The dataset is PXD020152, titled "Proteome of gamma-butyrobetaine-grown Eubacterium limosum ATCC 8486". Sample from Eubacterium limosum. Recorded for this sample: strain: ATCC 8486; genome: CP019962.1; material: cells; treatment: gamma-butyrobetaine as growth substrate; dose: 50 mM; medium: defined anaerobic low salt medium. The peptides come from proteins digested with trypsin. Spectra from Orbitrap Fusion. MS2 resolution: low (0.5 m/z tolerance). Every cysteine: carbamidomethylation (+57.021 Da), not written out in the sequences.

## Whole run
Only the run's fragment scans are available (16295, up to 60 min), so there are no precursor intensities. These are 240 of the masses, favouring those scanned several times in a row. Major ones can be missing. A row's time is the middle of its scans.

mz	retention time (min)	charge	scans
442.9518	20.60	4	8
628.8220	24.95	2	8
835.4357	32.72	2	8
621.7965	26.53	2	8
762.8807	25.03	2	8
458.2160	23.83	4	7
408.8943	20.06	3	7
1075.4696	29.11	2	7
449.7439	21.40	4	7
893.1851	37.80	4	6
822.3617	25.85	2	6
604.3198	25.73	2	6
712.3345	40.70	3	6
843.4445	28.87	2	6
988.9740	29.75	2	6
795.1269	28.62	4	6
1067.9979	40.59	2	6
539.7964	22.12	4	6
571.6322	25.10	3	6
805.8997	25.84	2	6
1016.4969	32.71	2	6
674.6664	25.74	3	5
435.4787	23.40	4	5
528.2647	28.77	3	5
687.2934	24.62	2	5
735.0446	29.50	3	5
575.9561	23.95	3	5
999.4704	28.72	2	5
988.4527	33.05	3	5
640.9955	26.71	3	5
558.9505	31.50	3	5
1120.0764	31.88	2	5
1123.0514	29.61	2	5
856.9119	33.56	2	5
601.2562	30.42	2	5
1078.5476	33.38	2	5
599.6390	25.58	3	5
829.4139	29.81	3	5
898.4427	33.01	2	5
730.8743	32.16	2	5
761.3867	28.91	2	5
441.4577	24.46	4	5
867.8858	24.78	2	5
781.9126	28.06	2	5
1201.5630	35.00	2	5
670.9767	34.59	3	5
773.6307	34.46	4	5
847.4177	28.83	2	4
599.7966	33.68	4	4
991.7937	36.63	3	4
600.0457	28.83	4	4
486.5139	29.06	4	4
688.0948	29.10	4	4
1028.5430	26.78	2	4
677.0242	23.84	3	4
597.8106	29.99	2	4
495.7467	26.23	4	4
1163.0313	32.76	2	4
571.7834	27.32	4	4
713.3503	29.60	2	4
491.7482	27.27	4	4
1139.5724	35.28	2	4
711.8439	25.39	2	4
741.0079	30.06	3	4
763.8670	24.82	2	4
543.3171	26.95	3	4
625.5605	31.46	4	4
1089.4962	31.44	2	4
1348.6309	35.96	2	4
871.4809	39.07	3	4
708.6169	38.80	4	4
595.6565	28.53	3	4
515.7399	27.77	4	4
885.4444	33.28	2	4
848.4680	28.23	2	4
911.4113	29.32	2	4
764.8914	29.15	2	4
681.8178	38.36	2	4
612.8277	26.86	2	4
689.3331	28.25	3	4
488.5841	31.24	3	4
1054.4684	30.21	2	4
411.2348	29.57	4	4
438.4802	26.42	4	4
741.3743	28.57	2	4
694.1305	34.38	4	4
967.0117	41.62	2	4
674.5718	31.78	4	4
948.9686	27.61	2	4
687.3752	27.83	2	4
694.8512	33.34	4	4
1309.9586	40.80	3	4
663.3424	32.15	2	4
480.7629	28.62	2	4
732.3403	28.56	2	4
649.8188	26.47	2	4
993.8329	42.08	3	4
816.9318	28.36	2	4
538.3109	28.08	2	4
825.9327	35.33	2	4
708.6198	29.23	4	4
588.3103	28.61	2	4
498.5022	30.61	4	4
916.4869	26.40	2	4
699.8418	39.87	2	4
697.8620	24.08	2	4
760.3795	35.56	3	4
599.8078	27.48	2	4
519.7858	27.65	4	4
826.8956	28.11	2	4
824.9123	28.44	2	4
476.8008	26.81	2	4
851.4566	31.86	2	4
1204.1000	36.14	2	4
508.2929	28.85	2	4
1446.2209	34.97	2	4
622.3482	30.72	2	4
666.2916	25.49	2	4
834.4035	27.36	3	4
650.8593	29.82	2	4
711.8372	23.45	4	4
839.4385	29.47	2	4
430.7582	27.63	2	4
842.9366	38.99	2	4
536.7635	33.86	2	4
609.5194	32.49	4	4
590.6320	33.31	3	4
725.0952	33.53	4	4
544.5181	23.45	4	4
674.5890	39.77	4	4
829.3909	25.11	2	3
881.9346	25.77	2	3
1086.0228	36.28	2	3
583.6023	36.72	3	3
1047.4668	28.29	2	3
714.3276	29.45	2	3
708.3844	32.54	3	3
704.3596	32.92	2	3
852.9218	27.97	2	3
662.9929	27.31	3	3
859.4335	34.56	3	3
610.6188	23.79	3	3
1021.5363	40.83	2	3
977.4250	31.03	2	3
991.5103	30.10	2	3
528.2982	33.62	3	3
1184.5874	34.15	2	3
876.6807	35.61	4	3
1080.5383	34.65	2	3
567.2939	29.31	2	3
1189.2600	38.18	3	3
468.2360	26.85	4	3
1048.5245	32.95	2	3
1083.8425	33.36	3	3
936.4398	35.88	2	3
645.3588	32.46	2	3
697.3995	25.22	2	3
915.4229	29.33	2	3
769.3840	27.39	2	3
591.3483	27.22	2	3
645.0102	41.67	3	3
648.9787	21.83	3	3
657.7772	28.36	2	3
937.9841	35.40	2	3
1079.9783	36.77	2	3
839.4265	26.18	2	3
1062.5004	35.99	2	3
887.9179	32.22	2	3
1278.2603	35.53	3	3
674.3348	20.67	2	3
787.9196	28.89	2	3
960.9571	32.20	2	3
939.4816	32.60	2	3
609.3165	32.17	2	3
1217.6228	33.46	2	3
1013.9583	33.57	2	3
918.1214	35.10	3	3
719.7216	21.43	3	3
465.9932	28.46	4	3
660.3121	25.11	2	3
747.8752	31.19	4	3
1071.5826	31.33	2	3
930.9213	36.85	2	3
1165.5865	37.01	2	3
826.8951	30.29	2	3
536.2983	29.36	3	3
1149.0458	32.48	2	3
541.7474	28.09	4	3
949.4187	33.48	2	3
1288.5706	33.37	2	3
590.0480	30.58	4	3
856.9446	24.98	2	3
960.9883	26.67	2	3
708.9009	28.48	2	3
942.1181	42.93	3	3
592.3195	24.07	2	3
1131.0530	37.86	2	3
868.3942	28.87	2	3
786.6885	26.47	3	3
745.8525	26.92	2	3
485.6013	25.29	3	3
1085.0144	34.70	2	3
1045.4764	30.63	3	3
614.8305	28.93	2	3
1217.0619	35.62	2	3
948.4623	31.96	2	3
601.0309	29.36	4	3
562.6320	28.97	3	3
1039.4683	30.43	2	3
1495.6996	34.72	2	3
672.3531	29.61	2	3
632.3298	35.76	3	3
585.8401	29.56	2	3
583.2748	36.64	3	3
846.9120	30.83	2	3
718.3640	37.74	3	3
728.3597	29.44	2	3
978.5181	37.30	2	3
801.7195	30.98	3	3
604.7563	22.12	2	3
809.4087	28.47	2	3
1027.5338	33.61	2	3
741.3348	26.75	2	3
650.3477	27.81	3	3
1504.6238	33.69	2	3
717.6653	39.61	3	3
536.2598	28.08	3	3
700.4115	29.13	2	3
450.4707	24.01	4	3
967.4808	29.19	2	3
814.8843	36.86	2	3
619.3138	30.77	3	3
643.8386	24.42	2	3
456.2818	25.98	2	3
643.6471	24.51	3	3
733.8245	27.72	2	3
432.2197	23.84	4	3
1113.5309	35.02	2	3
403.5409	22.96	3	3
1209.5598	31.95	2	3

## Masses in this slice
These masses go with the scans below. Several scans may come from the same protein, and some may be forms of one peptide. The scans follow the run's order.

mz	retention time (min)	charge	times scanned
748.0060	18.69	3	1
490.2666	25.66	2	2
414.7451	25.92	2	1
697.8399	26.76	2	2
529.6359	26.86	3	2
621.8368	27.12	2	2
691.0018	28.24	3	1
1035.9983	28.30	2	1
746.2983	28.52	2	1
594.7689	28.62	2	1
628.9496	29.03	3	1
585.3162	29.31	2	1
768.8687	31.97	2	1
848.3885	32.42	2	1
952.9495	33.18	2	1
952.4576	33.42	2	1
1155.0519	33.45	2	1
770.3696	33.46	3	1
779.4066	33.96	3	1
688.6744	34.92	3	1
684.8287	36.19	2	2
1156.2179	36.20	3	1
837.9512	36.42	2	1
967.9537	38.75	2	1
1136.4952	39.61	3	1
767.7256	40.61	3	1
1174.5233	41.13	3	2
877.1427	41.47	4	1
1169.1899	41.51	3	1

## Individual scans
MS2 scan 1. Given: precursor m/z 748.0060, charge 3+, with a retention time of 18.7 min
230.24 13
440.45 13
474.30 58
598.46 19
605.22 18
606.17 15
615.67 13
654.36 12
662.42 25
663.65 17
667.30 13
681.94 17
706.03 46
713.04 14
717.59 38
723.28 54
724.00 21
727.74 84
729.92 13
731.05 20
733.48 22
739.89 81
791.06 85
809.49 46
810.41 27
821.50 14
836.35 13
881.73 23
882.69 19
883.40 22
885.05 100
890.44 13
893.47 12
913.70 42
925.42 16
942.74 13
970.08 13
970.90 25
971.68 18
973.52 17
Peak identities: 474.30 is y4, 662.42 is y6 +GM, 809.49 is y7 +F, 681.94 is b12++, 791.06 is b14++ +AF, 885.05 is b16++ +GM, 913.70 is b17++ +G, 970.08 is b18++ +L, 821.50 is y15-H2O++, 890.44 is b8-H2O, 717.59 is y13++ or b13++, 810.41 is y7 M+1
Match: HCGIDPEVYSGFAFGMGLER [0.90]
Protein: Phenylalanine--tRNA ligase alpha subunit (pheS, A0AAC9W4K5)

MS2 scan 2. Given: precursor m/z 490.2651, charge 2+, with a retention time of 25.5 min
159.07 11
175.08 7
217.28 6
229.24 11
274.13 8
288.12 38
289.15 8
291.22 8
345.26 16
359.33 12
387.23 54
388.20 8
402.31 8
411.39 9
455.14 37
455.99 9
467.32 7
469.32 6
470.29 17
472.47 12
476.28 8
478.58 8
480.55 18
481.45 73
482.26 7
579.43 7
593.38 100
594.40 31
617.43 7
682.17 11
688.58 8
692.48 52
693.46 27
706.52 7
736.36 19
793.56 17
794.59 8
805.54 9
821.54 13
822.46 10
Peak identities: 175.08 is y1 +R, 274.13 is y2 +V, 345.26 is y3 +A, 593.38 is y5 +TF, 692.48 is y6 +V, 821.54 is y7 +E, 411.39 is y7++, 159.07 is b2 +TG, 288.12 is b3 +E, 387.23 is b4 +V, 706.52 is b7 +TFA, 805.54 is b8 +V, 402.31 is y7-H2O++, 470.29 is b5-H2O, 617.43 is b6-H2O, 481.45 is prec-H2O++, 388.20 is b4 M+1, 594.40 is y5 M+1, 693.46 is y6 M+1
Match: TGEVTFAVR [0.99]
Protein: Dihydroxyacetone kinase (B2M23_10075, A0AAC9QUE5)

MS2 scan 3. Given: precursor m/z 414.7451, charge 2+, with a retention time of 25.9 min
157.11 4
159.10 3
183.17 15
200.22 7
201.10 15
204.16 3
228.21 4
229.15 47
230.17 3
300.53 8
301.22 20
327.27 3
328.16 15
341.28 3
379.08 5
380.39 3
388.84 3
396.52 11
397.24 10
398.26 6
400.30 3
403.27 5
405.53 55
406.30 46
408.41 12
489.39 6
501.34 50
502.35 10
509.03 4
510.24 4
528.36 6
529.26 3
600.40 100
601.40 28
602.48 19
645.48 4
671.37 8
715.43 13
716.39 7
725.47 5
Peak identities: 204.16 is y2 +GK, 301.22 is y3 +P, 501.34 is y5 +SL, 600.40 is y6 +V, 715.43 is y7 +D, 229.15 is b2 +LD, 328.16 is b3 +V, 528.36 is b5 +SL, 510.24 is b5-H2O, 201.10 is a2, 397.24 is b4-H2O or y4-NH3, 405.53 is prec-H2O++, 502.35 is y5 M+1, 601.40 is y6 M+1, 716.39 is y7 M+1
Match: LDVSLPGK [0.99]
Protein: Phenylalanine--tRNA ligase alpha subunit (pheS, A0AAC9W4K5)

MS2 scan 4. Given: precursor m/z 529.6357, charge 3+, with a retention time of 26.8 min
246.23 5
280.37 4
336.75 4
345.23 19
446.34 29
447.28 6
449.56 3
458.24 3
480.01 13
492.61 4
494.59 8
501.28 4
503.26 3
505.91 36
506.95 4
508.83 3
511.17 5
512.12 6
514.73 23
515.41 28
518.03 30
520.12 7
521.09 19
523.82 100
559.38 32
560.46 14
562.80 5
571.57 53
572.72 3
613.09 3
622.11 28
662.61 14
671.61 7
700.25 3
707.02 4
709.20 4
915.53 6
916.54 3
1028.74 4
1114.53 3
Peak identities: 246.23 is y2 +AR, 345.23 is y3 +V, 446.34 is y4 +T, 559.38 is y5 +L, 280.37 is y5++, 336.75 is y6++ +I, 709.20 is y13++, 915.53 is b9, 458.24 is b9++, 1028.74 is b10 +I, 514.73 is b10++, 571.57 is b11++ +L, 622.11 is b12++ +T, 671.61 is b13++ +V, 707.02 is b14++ +A, 613.09 is b12-H2O++, 662.61 is b13-H2O++, 505.91 is b10-H2O++ or y14+++, 523.82 is prec-H2O+++, 447.28 is y4 M+1, 560.46 is y5 M+1, 916.54 is b9 M+1
Match: AVMKPTEGTILTVAR [0.99]
Protein: Dihydroxyacetone kinase (B2M23_10075, A0AAC9QUE5)

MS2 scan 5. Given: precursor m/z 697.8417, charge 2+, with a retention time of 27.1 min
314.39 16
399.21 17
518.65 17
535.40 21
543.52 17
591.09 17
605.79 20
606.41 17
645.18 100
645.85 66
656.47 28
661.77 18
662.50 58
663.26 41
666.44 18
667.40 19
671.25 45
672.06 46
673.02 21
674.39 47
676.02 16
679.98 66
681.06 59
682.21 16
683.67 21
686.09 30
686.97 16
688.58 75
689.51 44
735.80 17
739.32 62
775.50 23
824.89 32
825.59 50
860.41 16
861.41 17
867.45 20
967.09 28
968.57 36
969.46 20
Peak identities: 535.40 is y4, 739.32 is y6 +GF, 867.45 is y7 +Q, 968.57 is y8 +T, 605.79 is y10++ +EI, 314.39 is b3 +IAE, 656.47 is b6 +ITQ, 860.41 is b8 +GF, 688.58 is prec-H2O++, 969.46 is y8 M+1
Match: IAEITQGFEACR [0.99]
Protein: Metalloregulator ArsR/SmtB family transcription factor (PTZ04_00525, A0ABT5ULE7)

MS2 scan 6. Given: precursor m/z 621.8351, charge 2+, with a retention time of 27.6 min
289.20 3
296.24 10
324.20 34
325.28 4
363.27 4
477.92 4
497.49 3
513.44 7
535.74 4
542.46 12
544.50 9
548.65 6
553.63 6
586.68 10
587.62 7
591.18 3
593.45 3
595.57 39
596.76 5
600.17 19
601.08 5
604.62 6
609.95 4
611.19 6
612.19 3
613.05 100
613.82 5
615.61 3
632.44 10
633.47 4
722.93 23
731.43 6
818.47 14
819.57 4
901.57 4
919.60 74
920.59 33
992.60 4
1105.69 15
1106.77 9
Peak identities: 289.20 is y3 +AAK, 632.44 is y6 +PVF, 731.43 is y7 +V, 818.47 is y8 +S, 919.60 is y9 +T, 1105.69 is y10 +W, 324.20 is b2 +HW, 901.57 is y9-H2O, 544.50 is y10-H2O++, 593.45 is b5-H2O, 296.24 is a2, 613.05 is prec-H2O++, 633.47 is y6 M+1, 819.57 is y8 M+1, 920.59 is y9 M+1, 1106.77 is y10 M+1
Match: HWTSVPVFAAK [0.99]
Protein: Phosphoesterase (ELLFYP34_00122, A0A6N3EXM3)

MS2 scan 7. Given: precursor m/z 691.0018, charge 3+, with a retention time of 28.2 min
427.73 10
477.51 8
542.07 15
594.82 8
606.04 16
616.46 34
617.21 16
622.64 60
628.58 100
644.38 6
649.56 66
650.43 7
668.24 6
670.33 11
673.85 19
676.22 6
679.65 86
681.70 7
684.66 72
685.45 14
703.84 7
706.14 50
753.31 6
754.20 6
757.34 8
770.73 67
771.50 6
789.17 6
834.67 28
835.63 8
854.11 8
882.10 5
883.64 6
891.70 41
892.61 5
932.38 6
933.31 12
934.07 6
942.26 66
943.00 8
Peak identities: 477.51 is y8++, 542.07 is y9++ +E, 606.04 is y10++ +Q, 649.56 is y11++ +S, 706.14 is y12++ +L, 770.73 is y13++ +E, 834.67 is y14++ +Q, 594.82 is y15+++ +N, 942.26 is y16++ +T, 628.58 is y16+++, 757.34 is b7-NH3, 891.70 is y15++ or b16++, 933.31 is y16-H2O++ or y16-NH3++
Match: GMTNQELSQEVHLNISDR [0.99]
Protein: Dihydroxyacetone kinase (B2M23_10075, A0AAC9QUE5)

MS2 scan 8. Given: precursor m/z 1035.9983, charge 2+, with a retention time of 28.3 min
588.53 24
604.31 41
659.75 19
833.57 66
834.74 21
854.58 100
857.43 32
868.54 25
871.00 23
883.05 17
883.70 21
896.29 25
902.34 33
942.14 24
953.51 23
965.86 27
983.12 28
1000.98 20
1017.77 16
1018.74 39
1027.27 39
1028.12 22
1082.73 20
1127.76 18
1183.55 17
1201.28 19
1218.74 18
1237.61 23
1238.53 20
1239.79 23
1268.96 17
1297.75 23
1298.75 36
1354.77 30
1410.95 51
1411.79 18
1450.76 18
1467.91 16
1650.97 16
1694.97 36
Peak identities: 604.31 is y5, 854.58 is y7 +HL, 953.51 is y8 +V, 1082.73 is y9 +E, 1297.75 is y11 +SQ, 1410.95 is y12 +L, 942.14 is y16++, 1354.77 is b12, 1467.91 is b13 +L, 1694.97 is b15 +NI, 1650.97 is y14-NH3, 1450.76 is b13-NH3, 833.57 is a8, 1027.27 is prec-H2O++, 1411.79 is y12 M+1
Match: GMTNQELSQEVHLNISDR [0.99]
Protein: Dihydroxyacetone kinase (B2M23_10075, A0AAC9QUE5)

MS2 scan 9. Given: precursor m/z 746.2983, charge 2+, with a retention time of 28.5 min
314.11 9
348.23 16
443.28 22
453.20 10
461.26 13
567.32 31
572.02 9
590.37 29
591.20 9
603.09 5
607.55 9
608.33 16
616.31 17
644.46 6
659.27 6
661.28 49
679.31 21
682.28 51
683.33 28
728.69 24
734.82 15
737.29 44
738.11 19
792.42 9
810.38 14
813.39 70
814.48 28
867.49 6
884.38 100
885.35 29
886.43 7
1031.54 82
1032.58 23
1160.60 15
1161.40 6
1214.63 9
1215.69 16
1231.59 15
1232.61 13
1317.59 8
Peak identities: 453.20 is y3 +YDR, 567.32 is y4 +N, 682.28 is y5 +D, 813.39 is y6 +M, 884.38 is y7 +A, 1031.54 is y8 +F, 1160.60 is y9 +E, 1231.59 is y10 +A, 616.31 is y10++, 461.26 is b4, 608.33 is b5 +F, 679.31 is b6 +A, 810.38 is b7 +M, 1317.59 is b11, 867.49 is y7-NH3, 572.02 is y9-H2O++, 1214.63 is y10-NH3, 607.55 is y10-H2O++, 314.11 is b3-H2O, 590.37 is b5-H2O, 661.28 is b6-H2O, 792.42 is b7-H2O, 737.29 is prec-H2O++, 591.20 is b5-H2O M+1, 683.33 is y5 M+1, 814.48 is y6 M+1, 885.35 is y7 M+1, 1032.58 is y8 M+1, 1232.61 is y10 M+1
Match: EMAEFAMDNYDR [0.99]
Protein: Dihydroxyacetone kinase (B2M23_10075, A0AAC9QUE5)

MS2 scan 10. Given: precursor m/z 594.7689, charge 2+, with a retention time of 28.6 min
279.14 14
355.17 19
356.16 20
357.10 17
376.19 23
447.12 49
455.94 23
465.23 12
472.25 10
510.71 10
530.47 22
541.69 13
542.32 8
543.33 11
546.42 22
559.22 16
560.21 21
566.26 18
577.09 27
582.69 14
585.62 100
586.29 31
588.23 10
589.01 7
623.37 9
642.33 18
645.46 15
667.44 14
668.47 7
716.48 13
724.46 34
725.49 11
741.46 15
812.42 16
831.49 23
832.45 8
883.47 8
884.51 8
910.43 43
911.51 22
Peak identities: 566.26 is y4, 667.44 is y5 +T, 724.46 is y6 +G, 910.43 is y7 +W, 455.94 is y7++, 279.14 is b2 +YD, 465.23 is b3 +W, 623.37 is b5 +GT, 447.12 is b3-H2O, 585.62 is prec-H2O++, 668.47 is y5 M+1, 725.49 is y6 M+1, 911.51 is y7 M+1
Match: YDWGTYEVR [0.99]
Protein: Glyoxalase/bleomycin resistance/dioxygenase family protein (B2M23_14760, A0AAC9QVW5)

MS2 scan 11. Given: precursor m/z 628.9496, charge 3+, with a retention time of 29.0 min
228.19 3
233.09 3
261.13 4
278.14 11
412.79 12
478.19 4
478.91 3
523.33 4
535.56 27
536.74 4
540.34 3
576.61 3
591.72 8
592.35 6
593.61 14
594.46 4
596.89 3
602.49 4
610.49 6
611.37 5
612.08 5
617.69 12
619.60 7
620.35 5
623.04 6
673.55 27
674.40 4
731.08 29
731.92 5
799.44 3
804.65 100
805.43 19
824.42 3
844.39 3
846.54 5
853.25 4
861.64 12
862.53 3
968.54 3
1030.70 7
Peak identities: 824.42 is y7, 412.79 is y7++, 478.19 is y8++ +M, 535.56 is y9++ +N, 591.72 is y10++ +L, 673.55 is y11++ +Y, 731.08 is y12++ +D, 804.65 is y13++ +F, 861.64 is y14++ +N, 278.14 is b2 +YN, 540.34 is b4 +FD, 228.19 is y2-H2O, 261.13 is b2-NH3
Match: YNFDYLNMPQEHSAR [0.99]
Protein: Phenylalanine--tRNA ligase alpha subunit (pheS, A0AAC9W4K5)

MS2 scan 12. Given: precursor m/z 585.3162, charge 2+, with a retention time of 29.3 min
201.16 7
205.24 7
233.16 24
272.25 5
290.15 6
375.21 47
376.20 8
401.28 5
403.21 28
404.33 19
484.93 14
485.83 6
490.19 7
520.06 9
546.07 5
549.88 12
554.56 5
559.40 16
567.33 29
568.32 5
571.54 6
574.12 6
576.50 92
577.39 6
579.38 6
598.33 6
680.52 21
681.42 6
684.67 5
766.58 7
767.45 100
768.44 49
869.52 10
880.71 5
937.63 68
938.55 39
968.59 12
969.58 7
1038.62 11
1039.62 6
Peak identities: 404.33 is y4, 567.33 is y5 +Y, 680.52 is y6 +L, 767.45 is y7 +S, 880.71 is y8 +I, 937.63 is y9 +G, 1038.62 is y10 +T, 520.06 is y10++, 233.16 is b2 +MT, 290.15 is b3 +G, 403.21 is b4 +I, 490.19 is b5 +S, 766.58 is b7 +LY, 201.16 is y2-NH3, 272.25 is b3-H2O, 205.24 is a2, 375.21 is a4, 576.50 is prec-H2O++, 568.32 is y5 M+1, 681.42 is y6 M+1, 768.44 is y7 M+1, 938.55 is y9 M+1, 1039.62 is y10 M+1
Match: MTGISLYSVAK [0.99]
Protein: Dihydroxyacetone kinase (B2M23_10075, A0AAC9QUE5)

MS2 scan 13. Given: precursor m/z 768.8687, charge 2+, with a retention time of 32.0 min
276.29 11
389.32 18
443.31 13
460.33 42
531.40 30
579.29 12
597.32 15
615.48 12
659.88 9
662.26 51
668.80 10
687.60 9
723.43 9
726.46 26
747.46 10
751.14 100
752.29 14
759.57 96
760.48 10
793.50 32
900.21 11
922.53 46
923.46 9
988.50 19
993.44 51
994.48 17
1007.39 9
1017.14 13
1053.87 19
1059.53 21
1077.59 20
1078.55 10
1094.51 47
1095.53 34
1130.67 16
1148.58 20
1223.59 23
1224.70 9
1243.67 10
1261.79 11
Peak identities: 276.29 is y2 +EK, 389.32 is y3 +I, 460.33 is y4 +A, 531.40 is y5 +A, 662.26 is y6 +M, 793.50 is y7 +M, 922.53 is y8 +E, 993.44 is y9 +A, 1094.51 is y10 +T, 1223.59 is y11 +E, 668.80 is y12++ +L, 443.31 is b4, 615.48 is b6 +TA, 1148.58 is b11, 1261.79 is b12 +I, 659.88 is y12-H2O++, 597.32 is b6-H2O, 726.46 is b7-H2O, 988.50 is b9-H2O, 1059.53 is b10-H2O, 1243.67 is b12-H2O, 1077.59 is b10 or y10-NH3, 759.57 is prec-H2O++, 923.46 is y8 M+1, 994.48 is y9 M+1, 1095.53 is y10 M+1, 1224.70 is y11 M+1
Match: EALETAEMMAAIEK [0.99]
Protein: Phenylalanine--tRNA ligase alpha subunit (pheS, A0AAC9W4K5)

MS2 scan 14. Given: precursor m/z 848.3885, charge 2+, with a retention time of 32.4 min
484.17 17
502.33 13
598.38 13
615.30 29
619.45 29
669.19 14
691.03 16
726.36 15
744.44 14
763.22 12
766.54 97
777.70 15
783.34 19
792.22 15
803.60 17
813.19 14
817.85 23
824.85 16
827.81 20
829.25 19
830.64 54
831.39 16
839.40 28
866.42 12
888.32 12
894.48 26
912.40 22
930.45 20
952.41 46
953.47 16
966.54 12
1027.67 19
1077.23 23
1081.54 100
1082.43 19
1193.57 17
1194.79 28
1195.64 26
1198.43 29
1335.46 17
Peak identities: 619.45 is y5, 766.54 is y6 +F, 952.41 is y8 +SV, 1081.54 is y9 +E, 1194.79 is y10 +I, 691.03 is y12++ +DA, 502.33 is b5, 615.30 is b6 +I, 744.44 is b7 +E, 831.39 is b8 +S, 930.45 is b9 +V, 1335.46 is b12 +FEE, 484.17 is b5-H2O, 726.36 is b7-H2O, 912.40 is b9-H2O, 839.40 is prec-H2O++, 953.47 is y8 M+1, 1082.43 is y9 M+1, 1195.64 is y10 M+1
Match: EVSDAIESVFEEEGR [0.99]
Protein: HAD hydrolase family protein (PTZ04_07990, A0ABT5UMP8)

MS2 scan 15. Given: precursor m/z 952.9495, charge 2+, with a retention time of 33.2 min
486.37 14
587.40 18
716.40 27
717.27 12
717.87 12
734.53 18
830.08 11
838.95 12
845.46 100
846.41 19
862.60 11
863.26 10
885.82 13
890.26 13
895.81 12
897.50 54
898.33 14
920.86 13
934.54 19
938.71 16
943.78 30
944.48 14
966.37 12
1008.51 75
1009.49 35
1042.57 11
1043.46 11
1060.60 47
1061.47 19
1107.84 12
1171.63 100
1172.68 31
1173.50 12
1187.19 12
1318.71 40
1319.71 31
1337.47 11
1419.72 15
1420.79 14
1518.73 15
Peak identities: 845.46 is y7, 1008.51 is y8 +Y, 1171.63 is y9 +Y, 1318.71 is y10 +F, 838.95 is y13++ +QET, 895.81 is y14++ +L, 587.40 is b5, 734.53 is b6 +F, 897.50 is b7 +Y, 1060.60 is b8 +Y, 1518.73 is b12, 716.40 is b6-H2O, 1042.57 is b8-H2O, 486.37 is y4 or b4, 1419.72 is y11 or b11, 943.78 is prec-H2O++, 846.41 is y7 M+1, 898.33 is b7 M+1, 1009.49 is y8 M+1, 1061.47 is b8 M+1, 1172.68 is y9 M+1, 1319.71 is y10 M+1
Match: DLQETFYYN[+0.9840]DEVVLR [0.90]
Protein: Phenylalanine--tRNA ligase alpha subunit (pheS, A0AAC9W4K5)

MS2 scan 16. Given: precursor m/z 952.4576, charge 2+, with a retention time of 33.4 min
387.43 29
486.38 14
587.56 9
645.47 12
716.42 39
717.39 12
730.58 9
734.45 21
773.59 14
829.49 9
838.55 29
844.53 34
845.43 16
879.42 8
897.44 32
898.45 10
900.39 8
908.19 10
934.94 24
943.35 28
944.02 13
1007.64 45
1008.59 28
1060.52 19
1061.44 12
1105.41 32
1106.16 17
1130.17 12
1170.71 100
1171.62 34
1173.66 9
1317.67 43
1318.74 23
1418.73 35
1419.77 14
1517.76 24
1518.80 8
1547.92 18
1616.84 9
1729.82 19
Compared with scan 15, the neutral mass is about 0.98 Da lighter. Shared peaks include that scan's b5, b6, b7, b8 and y13++.
Peak identities: 387.43 is y3 +VLR, 730.58 is y6 +DEV, 844.53 is y7 +N, 1007.64 is y8 +Y, 1170.71 is y9 +Y, 1317.67 is y10 +F, 1547.92 is y12 +ET, 838.55 is y13++ +Q, 587.56 is b5, 734.45 is b6 +F, 897.44 is b7 +Y, 1060.52 is b8 +Y, 1517.76 is b12, 1616.84 is b13 +V, 1729.82 is b14 +L, 829.49 is y13-H2O++, 716.42 is b6-H2O, 879.42 is b7-H2O, 486.38 is y4 or b4, 1418.73 is y11 or b11, 943.35 is prec-H2O++, 845.43 is y7 M+1, 898.45 is b7 M+1, 1008.59 is y8 M+1, 1061.44 is b8 M+1, 1171.62 is y9 M+1, 1318.74 is y10 M+1, 1518.80 is b12 M+1
Match: DLQETFYYNDEVVLR [0.99]
Protein: Phenylalanine--tRNA ligase alpha subunit (pheS, A0AAC9W4K5)

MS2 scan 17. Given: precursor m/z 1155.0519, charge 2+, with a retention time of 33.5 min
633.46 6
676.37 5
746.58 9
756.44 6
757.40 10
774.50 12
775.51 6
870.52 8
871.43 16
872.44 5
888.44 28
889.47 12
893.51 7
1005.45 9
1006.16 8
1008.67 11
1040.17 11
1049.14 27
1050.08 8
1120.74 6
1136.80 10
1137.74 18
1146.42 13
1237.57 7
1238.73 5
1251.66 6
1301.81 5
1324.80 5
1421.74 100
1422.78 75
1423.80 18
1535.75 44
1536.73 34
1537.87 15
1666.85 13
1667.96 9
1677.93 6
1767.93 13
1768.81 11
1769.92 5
Peak identities: 633.46 is y5, 746.58 is y6 +L, 893.51 is y7 +F, 1008.67 is y8 +D, 1136.80 is y9 +Q, 1237.57 is y10 +T, 1324.80 is y11 +S, 1421.74 is y12 +P, 1535.75 is y13 +N, 1666.85 is y14 +M, 1767.93 is y15 +T, 1005.45 is y18++ +GGQ, 1049.14 is y19++ +S, 774.50 is b8, 888.44 is b9 +N, 1301.81 is b13, 1040.17 is y19-H2O++, 756.44 is b8-H2O, 757.40 is b8-NH3, 870.52 is b9-H2O, 871.43 is b9-NH3, 1146.42 is prec-H2O++, 775.51 is b8 M+1, 872.44 is b9-NH3 M+1, 889.47 is b9 M+1, 1238.73 is y10 M+1, 1422.78 is y12 M+1, 1536.73 is y13 M+1, 1667.96 is y14 M+1, 1768.81 is y15 M+1
Match: VISGGQTMNPSTQDFLDEIEK [0.99]
Protein: Dihydroxyacetone kinase (B2M23_10075, A0AAC9QUE5)

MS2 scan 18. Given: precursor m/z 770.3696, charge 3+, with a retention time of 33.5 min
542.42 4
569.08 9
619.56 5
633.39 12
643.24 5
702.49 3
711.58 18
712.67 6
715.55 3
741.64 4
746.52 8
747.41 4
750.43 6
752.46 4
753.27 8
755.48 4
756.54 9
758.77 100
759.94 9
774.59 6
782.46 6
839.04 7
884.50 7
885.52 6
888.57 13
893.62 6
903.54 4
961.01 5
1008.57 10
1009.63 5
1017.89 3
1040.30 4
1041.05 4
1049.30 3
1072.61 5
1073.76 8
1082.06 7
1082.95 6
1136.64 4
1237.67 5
The same neutral mass as scan 17, at another charge and at about the same time. The peaks in common include scan 17's b9, y5, y6, y7, y8, y9, y10 and y19++.
Peak identities: 633.39 is y5, 746.52 is y6 +L, 893.62 is y7 +F, 1008.57 is y8 +D, 1136.64 is y9 +Q, 569.08 is y9++, 1237.67 is y10 +T, 619.56 is y10++, 711.58 is y12++ +PS, 884.50 is y15++ +TMN, 1049.30 is y19++, 542.42 is b6, 774.59 is b8 +TM, 888.57 is b9 +N, 1072.61 is b11 +PS, 782.46 is b15++, 839.04 is b16++ +L, 961.01 is b18++ +DE, 1082.06 is b20++ +IE, 756.54 is b8-H2O, 747.41 is y6 M+1, 1009.63 is y8 M+1
Match: VISGGQTMNPSTQDFLDEIEK [0.99]
Protein: Dihydroxyacetone kinase (B2M23_10075, A0AAC9QUE5)

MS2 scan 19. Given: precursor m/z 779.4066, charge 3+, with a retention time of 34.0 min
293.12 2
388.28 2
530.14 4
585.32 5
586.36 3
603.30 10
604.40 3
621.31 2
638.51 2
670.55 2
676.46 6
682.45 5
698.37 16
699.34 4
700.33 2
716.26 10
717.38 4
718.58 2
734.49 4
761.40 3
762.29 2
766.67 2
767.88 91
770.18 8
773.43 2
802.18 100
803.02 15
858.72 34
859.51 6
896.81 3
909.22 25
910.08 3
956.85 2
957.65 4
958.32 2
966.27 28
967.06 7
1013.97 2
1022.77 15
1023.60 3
Peak identities: 603.30 is y5, 802.18 is y14++, 858.72 is y15++ +I, 909.22 is y16++ +T, 966.27 is y17++ +N, 1022.77 is y18++ +L, 293.12 is b2 +EY, 621.31 is b5 +LNT, 734.49 is b6 +I, 585.32 is y5-H2O, 388.28 is b3-H2O, 716.26 is y12++ or b6-H2O, 604.40 is y5 M+1
Match: EYLNTIGDCVLVIKDDDIIK [0.99]
Protein: Dihydroxyacetone kinase (B2M23_10075, A0AAC9QUE5)

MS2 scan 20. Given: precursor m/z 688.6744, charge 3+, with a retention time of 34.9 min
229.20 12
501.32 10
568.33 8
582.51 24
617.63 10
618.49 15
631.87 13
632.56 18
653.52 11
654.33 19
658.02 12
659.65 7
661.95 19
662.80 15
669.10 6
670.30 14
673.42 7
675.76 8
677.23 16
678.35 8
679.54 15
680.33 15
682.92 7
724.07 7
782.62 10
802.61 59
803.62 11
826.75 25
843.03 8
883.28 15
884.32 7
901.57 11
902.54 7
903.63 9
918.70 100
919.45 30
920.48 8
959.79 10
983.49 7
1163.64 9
Peak identities: 501.32 is y4, 802.61 is y7 +DDA, 901.57 is y8 +V, 826.75 is y14++, 883.28 is y15++ +I, 918.70 is y16++ +A, 229.20 is b2 +VE, 1163.64 is b10, 582.51 is b10++, 631.87 is b11++ +V, 782.62 is b14++ +DDA, 959.79 is b17++ +LQI, 679.54 is b6-H2O, 682.92 is prec-H2O+++, 803.62 is y7 M+1, 902.54 is y8 M+1
Match: VEAIFHMGDYVDDALQIK [0.99]
Protein: Phosphoesterase (ELLFYP34_00122, A0A6N3EXM3)

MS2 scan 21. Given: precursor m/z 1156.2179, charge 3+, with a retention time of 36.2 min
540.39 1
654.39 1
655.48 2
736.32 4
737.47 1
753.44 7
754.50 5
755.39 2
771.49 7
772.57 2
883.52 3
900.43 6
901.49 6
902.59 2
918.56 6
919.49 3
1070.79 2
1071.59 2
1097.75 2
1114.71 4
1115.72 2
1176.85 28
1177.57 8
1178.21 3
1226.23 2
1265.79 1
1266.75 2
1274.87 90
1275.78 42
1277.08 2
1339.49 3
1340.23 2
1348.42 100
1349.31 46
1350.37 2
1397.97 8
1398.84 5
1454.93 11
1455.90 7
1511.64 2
Peak identities: 1070.79 is y20++, 1176.85 is y22++ +PD, 1274.87 is y24++ +PV, 1348.42 is y25++ +F, 1397.97 is y26++ +V, 1454.93 is y27++ +N, 771.49 is b7, 918.56 is b8 +F, 1114.71 is b10 +PV, 655.48 is b6-NH3, 753.44 is b7-H2O, 900.43 is b8-H2O, 1097.75 is b10-NH3, 772.57 is b7 M+1, 919.49 is b8 M+1, 1115.72 is b10 M+1
Match: TVDELNVFPVPDGDTGTNMSLTFSHSVSELEK with an M+1 precursor [0.85]; something else [0.15]
Protein: Dihydroxyacetone kinase (B2M23_10075, A0AAC9QUE5)

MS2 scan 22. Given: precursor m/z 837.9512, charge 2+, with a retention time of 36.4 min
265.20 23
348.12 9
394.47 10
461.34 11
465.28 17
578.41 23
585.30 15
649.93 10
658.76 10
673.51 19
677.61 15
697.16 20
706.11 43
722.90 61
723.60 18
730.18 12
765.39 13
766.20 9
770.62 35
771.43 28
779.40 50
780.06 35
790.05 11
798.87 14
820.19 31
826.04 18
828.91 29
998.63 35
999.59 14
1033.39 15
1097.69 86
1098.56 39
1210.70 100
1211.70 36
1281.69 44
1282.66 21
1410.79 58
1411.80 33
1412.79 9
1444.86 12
Peak identities: 265.20 is y2 +FV, 465.28 is y4 +AE, 578.41 is y5 +I, 677.61 is y6 +V, 585.30 is b5, 998.63 is b9, 1097.69 is b10 +V, 1210.70 is b11 +I, 1281.69 is b12 +A, 1410.79 is b13 +E, 706.11 is b13++, 779.40 is b14++ +F, 828.91 is prec-H2O++, 999.59 is b9 M+1, 1098.56 is b10 M+1, 1211.70 is b11 M+1, 1282.66 is b12 M+1, 1411.80 is b13 M+1
Match: LKDIDGNEIVIAEFV [0.99]
Protein: Glyoxalase/bleomycin resistance/dioxygenase family protein (B2M23_14760, A0AAC9QVW5)

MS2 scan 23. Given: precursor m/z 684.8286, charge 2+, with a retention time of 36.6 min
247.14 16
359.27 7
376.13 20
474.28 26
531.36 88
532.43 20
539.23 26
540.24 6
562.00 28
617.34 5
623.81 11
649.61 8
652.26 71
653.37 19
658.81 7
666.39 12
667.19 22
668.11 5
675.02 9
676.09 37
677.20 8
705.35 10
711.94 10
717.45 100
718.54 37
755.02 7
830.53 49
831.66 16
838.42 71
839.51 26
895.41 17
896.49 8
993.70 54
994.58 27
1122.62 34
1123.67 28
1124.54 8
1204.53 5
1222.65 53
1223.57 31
Peak identities: 830.53 is y8, 993.70 is y9 +Y, 376.13 is b3 +FNN, 539.23 is b4 +Y, 1222.65 is b11, 359.27 is b3-NH3, 676.09 is prec-H2O++, 540.24 is b4 M+1, 831.66 is y8 M+1, 994.58 is y9 M+1, 1223.57 is b11 M+1
Match: FNNYNGDIANVK [0.55]; something else [0.45]
Protein: Adenine DNA glycosylase (yfhQ, A0A6N2YHV7), if the peptide is right

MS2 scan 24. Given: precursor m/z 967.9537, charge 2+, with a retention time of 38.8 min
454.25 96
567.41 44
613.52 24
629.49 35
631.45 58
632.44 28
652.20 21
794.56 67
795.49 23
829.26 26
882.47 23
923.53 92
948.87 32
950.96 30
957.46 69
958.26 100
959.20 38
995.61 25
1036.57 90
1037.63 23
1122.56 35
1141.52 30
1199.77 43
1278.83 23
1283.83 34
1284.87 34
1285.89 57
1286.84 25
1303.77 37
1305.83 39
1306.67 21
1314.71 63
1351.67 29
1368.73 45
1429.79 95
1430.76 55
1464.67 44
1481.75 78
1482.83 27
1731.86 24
Peak identities: 454.25 is y4, 567.41 is y5 +I, 794.56 is y7 +NI, 923.53 is y8 +E, 1036.57 is y9 +L, 1199.77 is y10 +Y, 1314.71 is y11 +D, 1429.79 is y12 +D, 829.26 is y14++ +NL, 1141.52 is b9, 1368.73 is b11 +NI, 1481.75 is b12 +I, 1731.86 is b14 +SY, 882.47 is b7-NH3, 995.61 is b8-NH3, 1351.67 is b11-NH3, 795.49 is y7 M+1, 1037.63 is y9 M+1, 1430.76 is y12 M+1, 1482.83 is b12 M+1
Match: YDNLDDYLENIISYGK [0.99]
Protein: Dihydroxyacetone kinase (B2M23_10075, A0AAC9QUE5)

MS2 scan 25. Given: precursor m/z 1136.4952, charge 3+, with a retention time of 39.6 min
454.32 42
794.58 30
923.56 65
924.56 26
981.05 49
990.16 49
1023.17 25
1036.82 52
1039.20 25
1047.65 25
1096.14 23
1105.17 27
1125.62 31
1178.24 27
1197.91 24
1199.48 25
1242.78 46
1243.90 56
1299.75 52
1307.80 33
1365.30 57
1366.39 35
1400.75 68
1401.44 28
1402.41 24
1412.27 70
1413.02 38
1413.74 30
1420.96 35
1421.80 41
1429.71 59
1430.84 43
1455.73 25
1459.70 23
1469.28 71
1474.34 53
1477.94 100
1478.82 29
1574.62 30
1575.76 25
Against scan 24, the neutral mass is about 1472.57 Da heavier. Shared peaks include scan 24's y4, y7, y8, y9 and y12.
Peak identities: 454.32 is y4, 794.58 is y7 +NII, 923.56 is y8 +E, 1036.82 is y9 +L, 1429.71 is y12 +DDY, 1299.75 is y21++, 1365.30 is y22++ +M, 1400.75 is y23++ +A, 1474.34 is y24++ +F, 1574.62 is y26++ +AE, 990.16 is b16++, 1047.65 is b17++ +D, 1105.17 is b18++ +D, 1307.80 is b21++ +YLE, 1420.96 is b23++ +NI, 1477.94 is b24++ +I, 1455.73 is b12-H2O, 981.05 is b16-H2O++, 1096.14 is b18-H2O++, 1412.27 is b23-H2O++, 924.56 is y8 M+1, 1430.84 is y12 M+1
Match: EMAEFAMDNYDRYDNLDDYLENIISYGK [0.99]
Protein: Dihydroxyacetone kinase (B2M23_10075, A0AAC9QUE5)

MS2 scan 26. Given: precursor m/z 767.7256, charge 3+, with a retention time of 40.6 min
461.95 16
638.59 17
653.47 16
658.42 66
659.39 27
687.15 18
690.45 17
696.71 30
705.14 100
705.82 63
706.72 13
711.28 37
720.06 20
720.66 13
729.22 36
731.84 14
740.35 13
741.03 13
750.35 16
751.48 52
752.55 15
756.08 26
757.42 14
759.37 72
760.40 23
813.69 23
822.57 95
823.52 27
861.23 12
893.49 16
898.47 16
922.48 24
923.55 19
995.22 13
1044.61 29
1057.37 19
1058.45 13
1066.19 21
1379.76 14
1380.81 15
Peak identities: 658.42 is y5, 759.37 is y6 +T, 922.48 is y7 +Y, 461.95 is y7++, 696.71 is y11++, 740.35 is y12++ +S, 1066.19 is y18++, 751.48 is b7, 1379.76 is b13, 690.45 is b13++, 813.69 is b15-H2O++, 822.57 is b8 or b15++, 659.39 is y5 M+1, 752.55 is b7 M+1, 760.40 is y6 M+1, 1380.81 is b13 M+1
Match: GIPQELIASLDELYTPEQER [0.90]
Protein: Regulatory protein RecX (recX, A0AAC9W3J4)

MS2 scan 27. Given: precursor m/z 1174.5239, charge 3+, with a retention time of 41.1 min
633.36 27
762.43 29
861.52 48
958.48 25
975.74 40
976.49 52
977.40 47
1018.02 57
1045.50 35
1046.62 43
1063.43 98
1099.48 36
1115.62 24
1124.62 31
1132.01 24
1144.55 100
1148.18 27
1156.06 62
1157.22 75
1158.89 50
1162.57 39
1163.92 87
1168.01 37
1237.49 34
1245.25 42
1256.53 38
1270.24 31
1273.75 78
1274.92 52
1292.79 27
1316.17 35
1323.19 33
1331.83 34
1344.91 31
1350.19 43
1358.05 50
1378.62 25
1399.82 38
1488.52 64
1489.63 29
Peak identities: 633.36 is y5, 762.43 is y6 +E, 861.52 is y7 +V, 1045.50 is y9 +AL, 1099.48 is y20++, 1273.75 is y23++ +SVY, 1323.19 is y24++ +V, 976.49 is b9, 1063.43 is b10 +S, 1162.57 is b11 +V, 1488.52 is b13 +YY, 958.48 is b9-H2O, 1489.63 is b13 M+1
Match: M[+15.9949]VDADSELVSVYYGSDVAEDDAEALVEDLEEK [0.90]
Protein: Dihydroxyacetone kinase (B2M23_10075, A0AAC9QUE5)

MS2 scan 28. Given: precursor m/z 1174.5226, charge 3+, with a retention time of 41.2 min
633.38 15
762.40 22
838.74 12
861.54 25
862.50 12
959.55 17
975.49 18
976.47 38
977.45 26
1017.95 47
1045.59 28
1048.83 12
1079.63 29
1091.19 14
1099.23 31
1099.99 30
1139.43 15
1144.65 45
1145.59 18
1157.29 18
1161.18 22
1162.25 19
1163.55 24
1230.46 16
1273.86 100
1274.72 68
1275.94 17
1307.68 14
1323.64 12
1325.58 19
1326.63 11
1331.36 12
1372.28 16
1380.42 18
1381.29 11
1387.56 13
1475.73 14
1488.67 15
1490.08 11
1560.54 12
Same precursor as scan 27 and at about the same time. The peaks in common include that scan's b9, b13, y5, y6, y7, y9, y20++ and y23++.
Peak identities: 633.38 is y5, 762.40 is y6 +E, 861.54 is y7 +V, 1045.59 is y9 +AL, 1475.73 is y13, 1017.95 is y19++, 1099.23 is y20++ +Y, 1273.86 is y23++ +SVY, 976.47 is b9, 1325.58 is b12 +SVY, 1488.67 is b13 +Y, 959.55 is b18++, 1139.43 is b21++ +EDD, 1331.36 is b25++, 1307.68 is b12-H2O, 862.50 is y7 M+1, 977.45 is b9 M+1, 1326.63 is b12 M+1
Match: M[+15.9949]VDADSELVSVYYGSDVAEDDAEALVEDLEEK [0.90]
Protein: Dihydroxyacetone kinase (B2M23_10075, A0AAC9QUE5)

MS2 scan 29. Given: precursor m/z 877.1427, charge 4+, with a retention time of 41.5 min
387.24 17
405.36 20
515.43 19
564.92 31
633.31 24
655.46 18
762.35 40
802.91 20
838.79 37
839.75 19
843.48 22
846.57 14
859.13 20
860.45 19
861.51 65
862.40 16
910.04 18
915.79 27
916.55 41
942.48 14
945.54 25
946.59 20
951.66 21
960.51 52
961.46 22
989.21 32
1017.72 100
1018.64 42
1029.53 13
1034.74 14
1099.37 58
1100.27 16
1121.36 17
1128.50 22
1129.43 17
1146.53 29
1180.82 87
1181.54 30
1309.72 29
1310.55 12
Compared with scan 28, the neutral mass is about 16.00 Da lighter. Recurring here: that scan's y5, y6, y7, y19++ and y20++. Shifted by that mass, divided by the ion's charge: that scan's b9 to 960.51, b12 to 1309.72, b18++ to 951.66.
Peak identities: 405.36 is y3 +EEK, 633.31 is y5 +DL, 762.35 is y6 +E, 861.51 is y7 +V, 802.91 is y14++, 838.79 is y15++ +A, 945.54 is y17++ +DV, 989.21 is y18++ +S, 1017.72 is y19++ +G, 1099.37 is y20++ +Y, 1180.82 is y21++ +Y, 960.51 is b9, 1146.53 is b11 +SV, 1309.72 is b12 +Y, 655.46 is b12++, 951.66 is b18++, 387.24 is y3-H2O, 1029.53 is b10-H2O, 1128.50 is b11-H2O, 843.48 is y7-H2O or b8-H2O, 942.48 is b9-H2O or b18-H2O++, 862.40 is y7 M+1, 961.46 is b9 M+1, 1129.43 is b11-H2O M+1, 1310.55 is b12 M+1
Match: MVDADSELVSVYYGSDVAEDDAEALVEDLEEK [0.90]
Protein: Dihydroxyacetone kinase (B2M23_10075, A0AAC9QUE5)

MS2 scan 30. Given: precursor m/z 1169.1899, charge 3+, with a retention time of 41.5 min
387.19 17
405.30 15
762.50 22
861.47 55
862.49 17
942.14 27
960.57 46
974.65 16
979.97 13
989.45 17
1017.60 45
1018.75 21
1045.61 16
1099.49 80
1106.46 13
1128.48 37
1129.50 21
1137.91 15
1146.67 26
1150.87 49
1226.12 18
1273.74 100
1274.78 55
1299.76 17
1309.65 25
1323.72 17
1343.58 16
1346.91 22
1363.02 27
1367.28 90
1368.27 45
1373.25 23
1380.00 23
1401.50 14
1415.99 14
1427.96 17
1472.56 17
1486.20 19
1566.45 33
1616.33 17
The same neutral mass as scan 29, in a different charge state and at about the same time. Recurring here: that scan's b9, b11, b12, y3, y6 and y19++.
Peak identities: 405.30 is y3 +EEK, 762.50 is y6 +EDL, 974.65 is y8 +LV, 1045.61 is y9 +A, 1017.60 is y19++, 1273.74 is y23++, 1380.00 is y25++ +LV, 960.57 is b9, 1146.67 is b11 +SV, 1309.65 is b12 +Y, 387.19 is y3-H2O, 861.47 is y7 or b8
Match: MVDADSELVSVYYGSDVAEDDAEALVEDLEEK [0.90]
Protein: Dihydroxyacetone kinase (B2M23_10075, A0AAC9QUE5)

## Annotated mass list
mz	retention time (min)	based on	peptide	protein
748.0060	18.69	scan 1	HCGIDPEVYSGFAFGMGLER	pheS
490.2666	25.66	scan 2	TGEVTFAVR	Dihydroxyacetone kinase (A0AAC9QUE5)
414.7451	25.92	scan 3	LDVSLPGK	pheS
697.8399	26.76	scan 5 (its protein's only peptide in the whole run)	IAEITQGFEACR	Metalloregulator ArsR/SmtB family transcription factor (A0ABT5ULE7) (rests on one peptide)
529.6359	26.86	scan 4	AVMKPTEGTILTVAR	Dihydroxyacetone kinase (A0AAC9QUE5)
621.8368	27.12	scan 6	HWTSVPVFAAK	Phosphoesterase (A0A6N3EXM3)
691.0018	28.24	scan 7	GMTNQELSQEVHLNISDR	Dihydroxyacetone kinase (A0AAC9QUE5)
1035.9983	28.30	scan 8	GMTNQELSQEVHLNISDR	Dihydroxyacetone kinase (A0AAC9QUE5)
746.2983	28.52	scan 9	EMAEFAMDNYDR	Dihydroxyacetone kinase (A0AAC9QUE5)
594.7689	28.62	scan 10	YDWGTYEVR	Glyoxalase/bleomycin resistance/dioxygenase family protein (A0AAC9QVW5)
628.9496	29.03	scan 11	YNFDYLNMPQEHSAR	pheS
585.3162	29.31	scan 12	MTGISLYSVAK	Dihydroxyacetone kinase (A0AAC9QUE5)
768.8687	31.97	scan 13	EALETAEMMAAIEK	pheS
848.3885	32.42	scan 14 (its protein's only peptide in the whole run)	EVSDAIESVFEEEGR	HAD hydrolase family protein (A0ABT5UMP8) (rests on one peptide)
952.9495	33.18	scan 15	DLQETFYYN[+0.9840]DEVVLR	pheS
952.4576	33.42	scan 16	DLQETFYYNDEVVLR	pheS
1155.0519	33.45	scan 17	VISGGQTMNPSTQDFLDEIEK	Dihydroxyacetone kinase (A0AAC9QUE5)
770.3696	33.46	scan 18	VISGGQTMNPSTQDFLDEIEK	Dihydroxyacetone kinase (A0AAC9QUE5)
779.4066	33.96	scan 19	EYLNTIGDCVLVIKDDDIIK	Dihydroxyacetone kinase (A0AAC9QUE5)
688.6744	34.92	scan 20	VEAIFHMGDYVDDALQIK	Phosphoesterase (A0A6N3EXM3)
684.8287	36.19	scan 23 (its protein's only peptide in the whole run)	FNNYNGDIANVK (uncertain)	yfhQ, if the peptide is right (rests on one peptide)
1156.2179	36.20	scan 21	TVDELNVFPVPDGDTGTNMSLTFSHSVSELEK with an M+1 precursor	Dihydroxyacetone kinase (A0AAC9QUE5)
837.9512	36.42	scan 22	LKDIDGNEIVIAEFV	Glyoxalase/bleomycin resistance/dioxygenase family protein (A0AAC9QVW5)
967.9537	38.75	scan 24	YDNLDDYLENIISYGK	Dihydroxyacetone kinase (A0AAC9QUE5)
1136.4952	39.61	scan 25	EMAEFAMDNYDRYDNLDDYLENIISYGK	Dihydroxyacetone kinase (A0AAC9QUE5)
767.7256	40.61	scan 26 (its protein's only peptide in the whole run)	GIPQELIASLDELYTPEQER	recX (rests on one peptide)
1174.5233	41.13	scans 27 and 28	M[+15.9949]VDADSELVSVYYGSDVAEDDAEALVEDLEEK	Dihydroxyacetone kinase (A0AAC9QUE5)
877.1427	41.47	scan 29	MVDADSELVSVYYGSDVAEDDAEALVEDLEEK	Dihydroxyacetone kinase (A0AAC9QUE5)
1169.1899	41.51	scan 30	MVDADSELVSVYYGSDVAEDDAEALVEDLEEK	Dihydroxyacetone kinase (A0AAC9QUE5)

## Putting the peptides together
- Scans 1, 3, 11, 13, 15 and 16: 5 peptides of Phenylalanine--tRNA ligase alpha subunit (pheS, A0AAC9W4K5). These scans cover residues 77-90, 93-100, 139-168 and 295-314 of its 340 residues.
- Scans 2, 4, 7, 8, 9, 12, 17, 18, 19, 21, 24, 25, 27, 28, 29 and 30: 11 peptides of Dihydroxyacetone kinase (B2M23_10075, A0AAC9QUE5). These scans cover residues 28-70, 124-166, 202-219, 256-275, 347-367, 437-445 and 485-516 of its 539 residues.
- Scans 6 and 20: 2 peptides of Phosphoesterase (ELLFYP34_00122, A0A6N3EXM3). These scans cover residues 26-54 of its 166 residues.
- Scans 10 and 22: 2 peptides of Glyoxalase/bleomycin resistance/dioxygenase family protein (B2M23_14760, A0AAC9QVW5). These scans cover residues 97-120 of its 120 residues.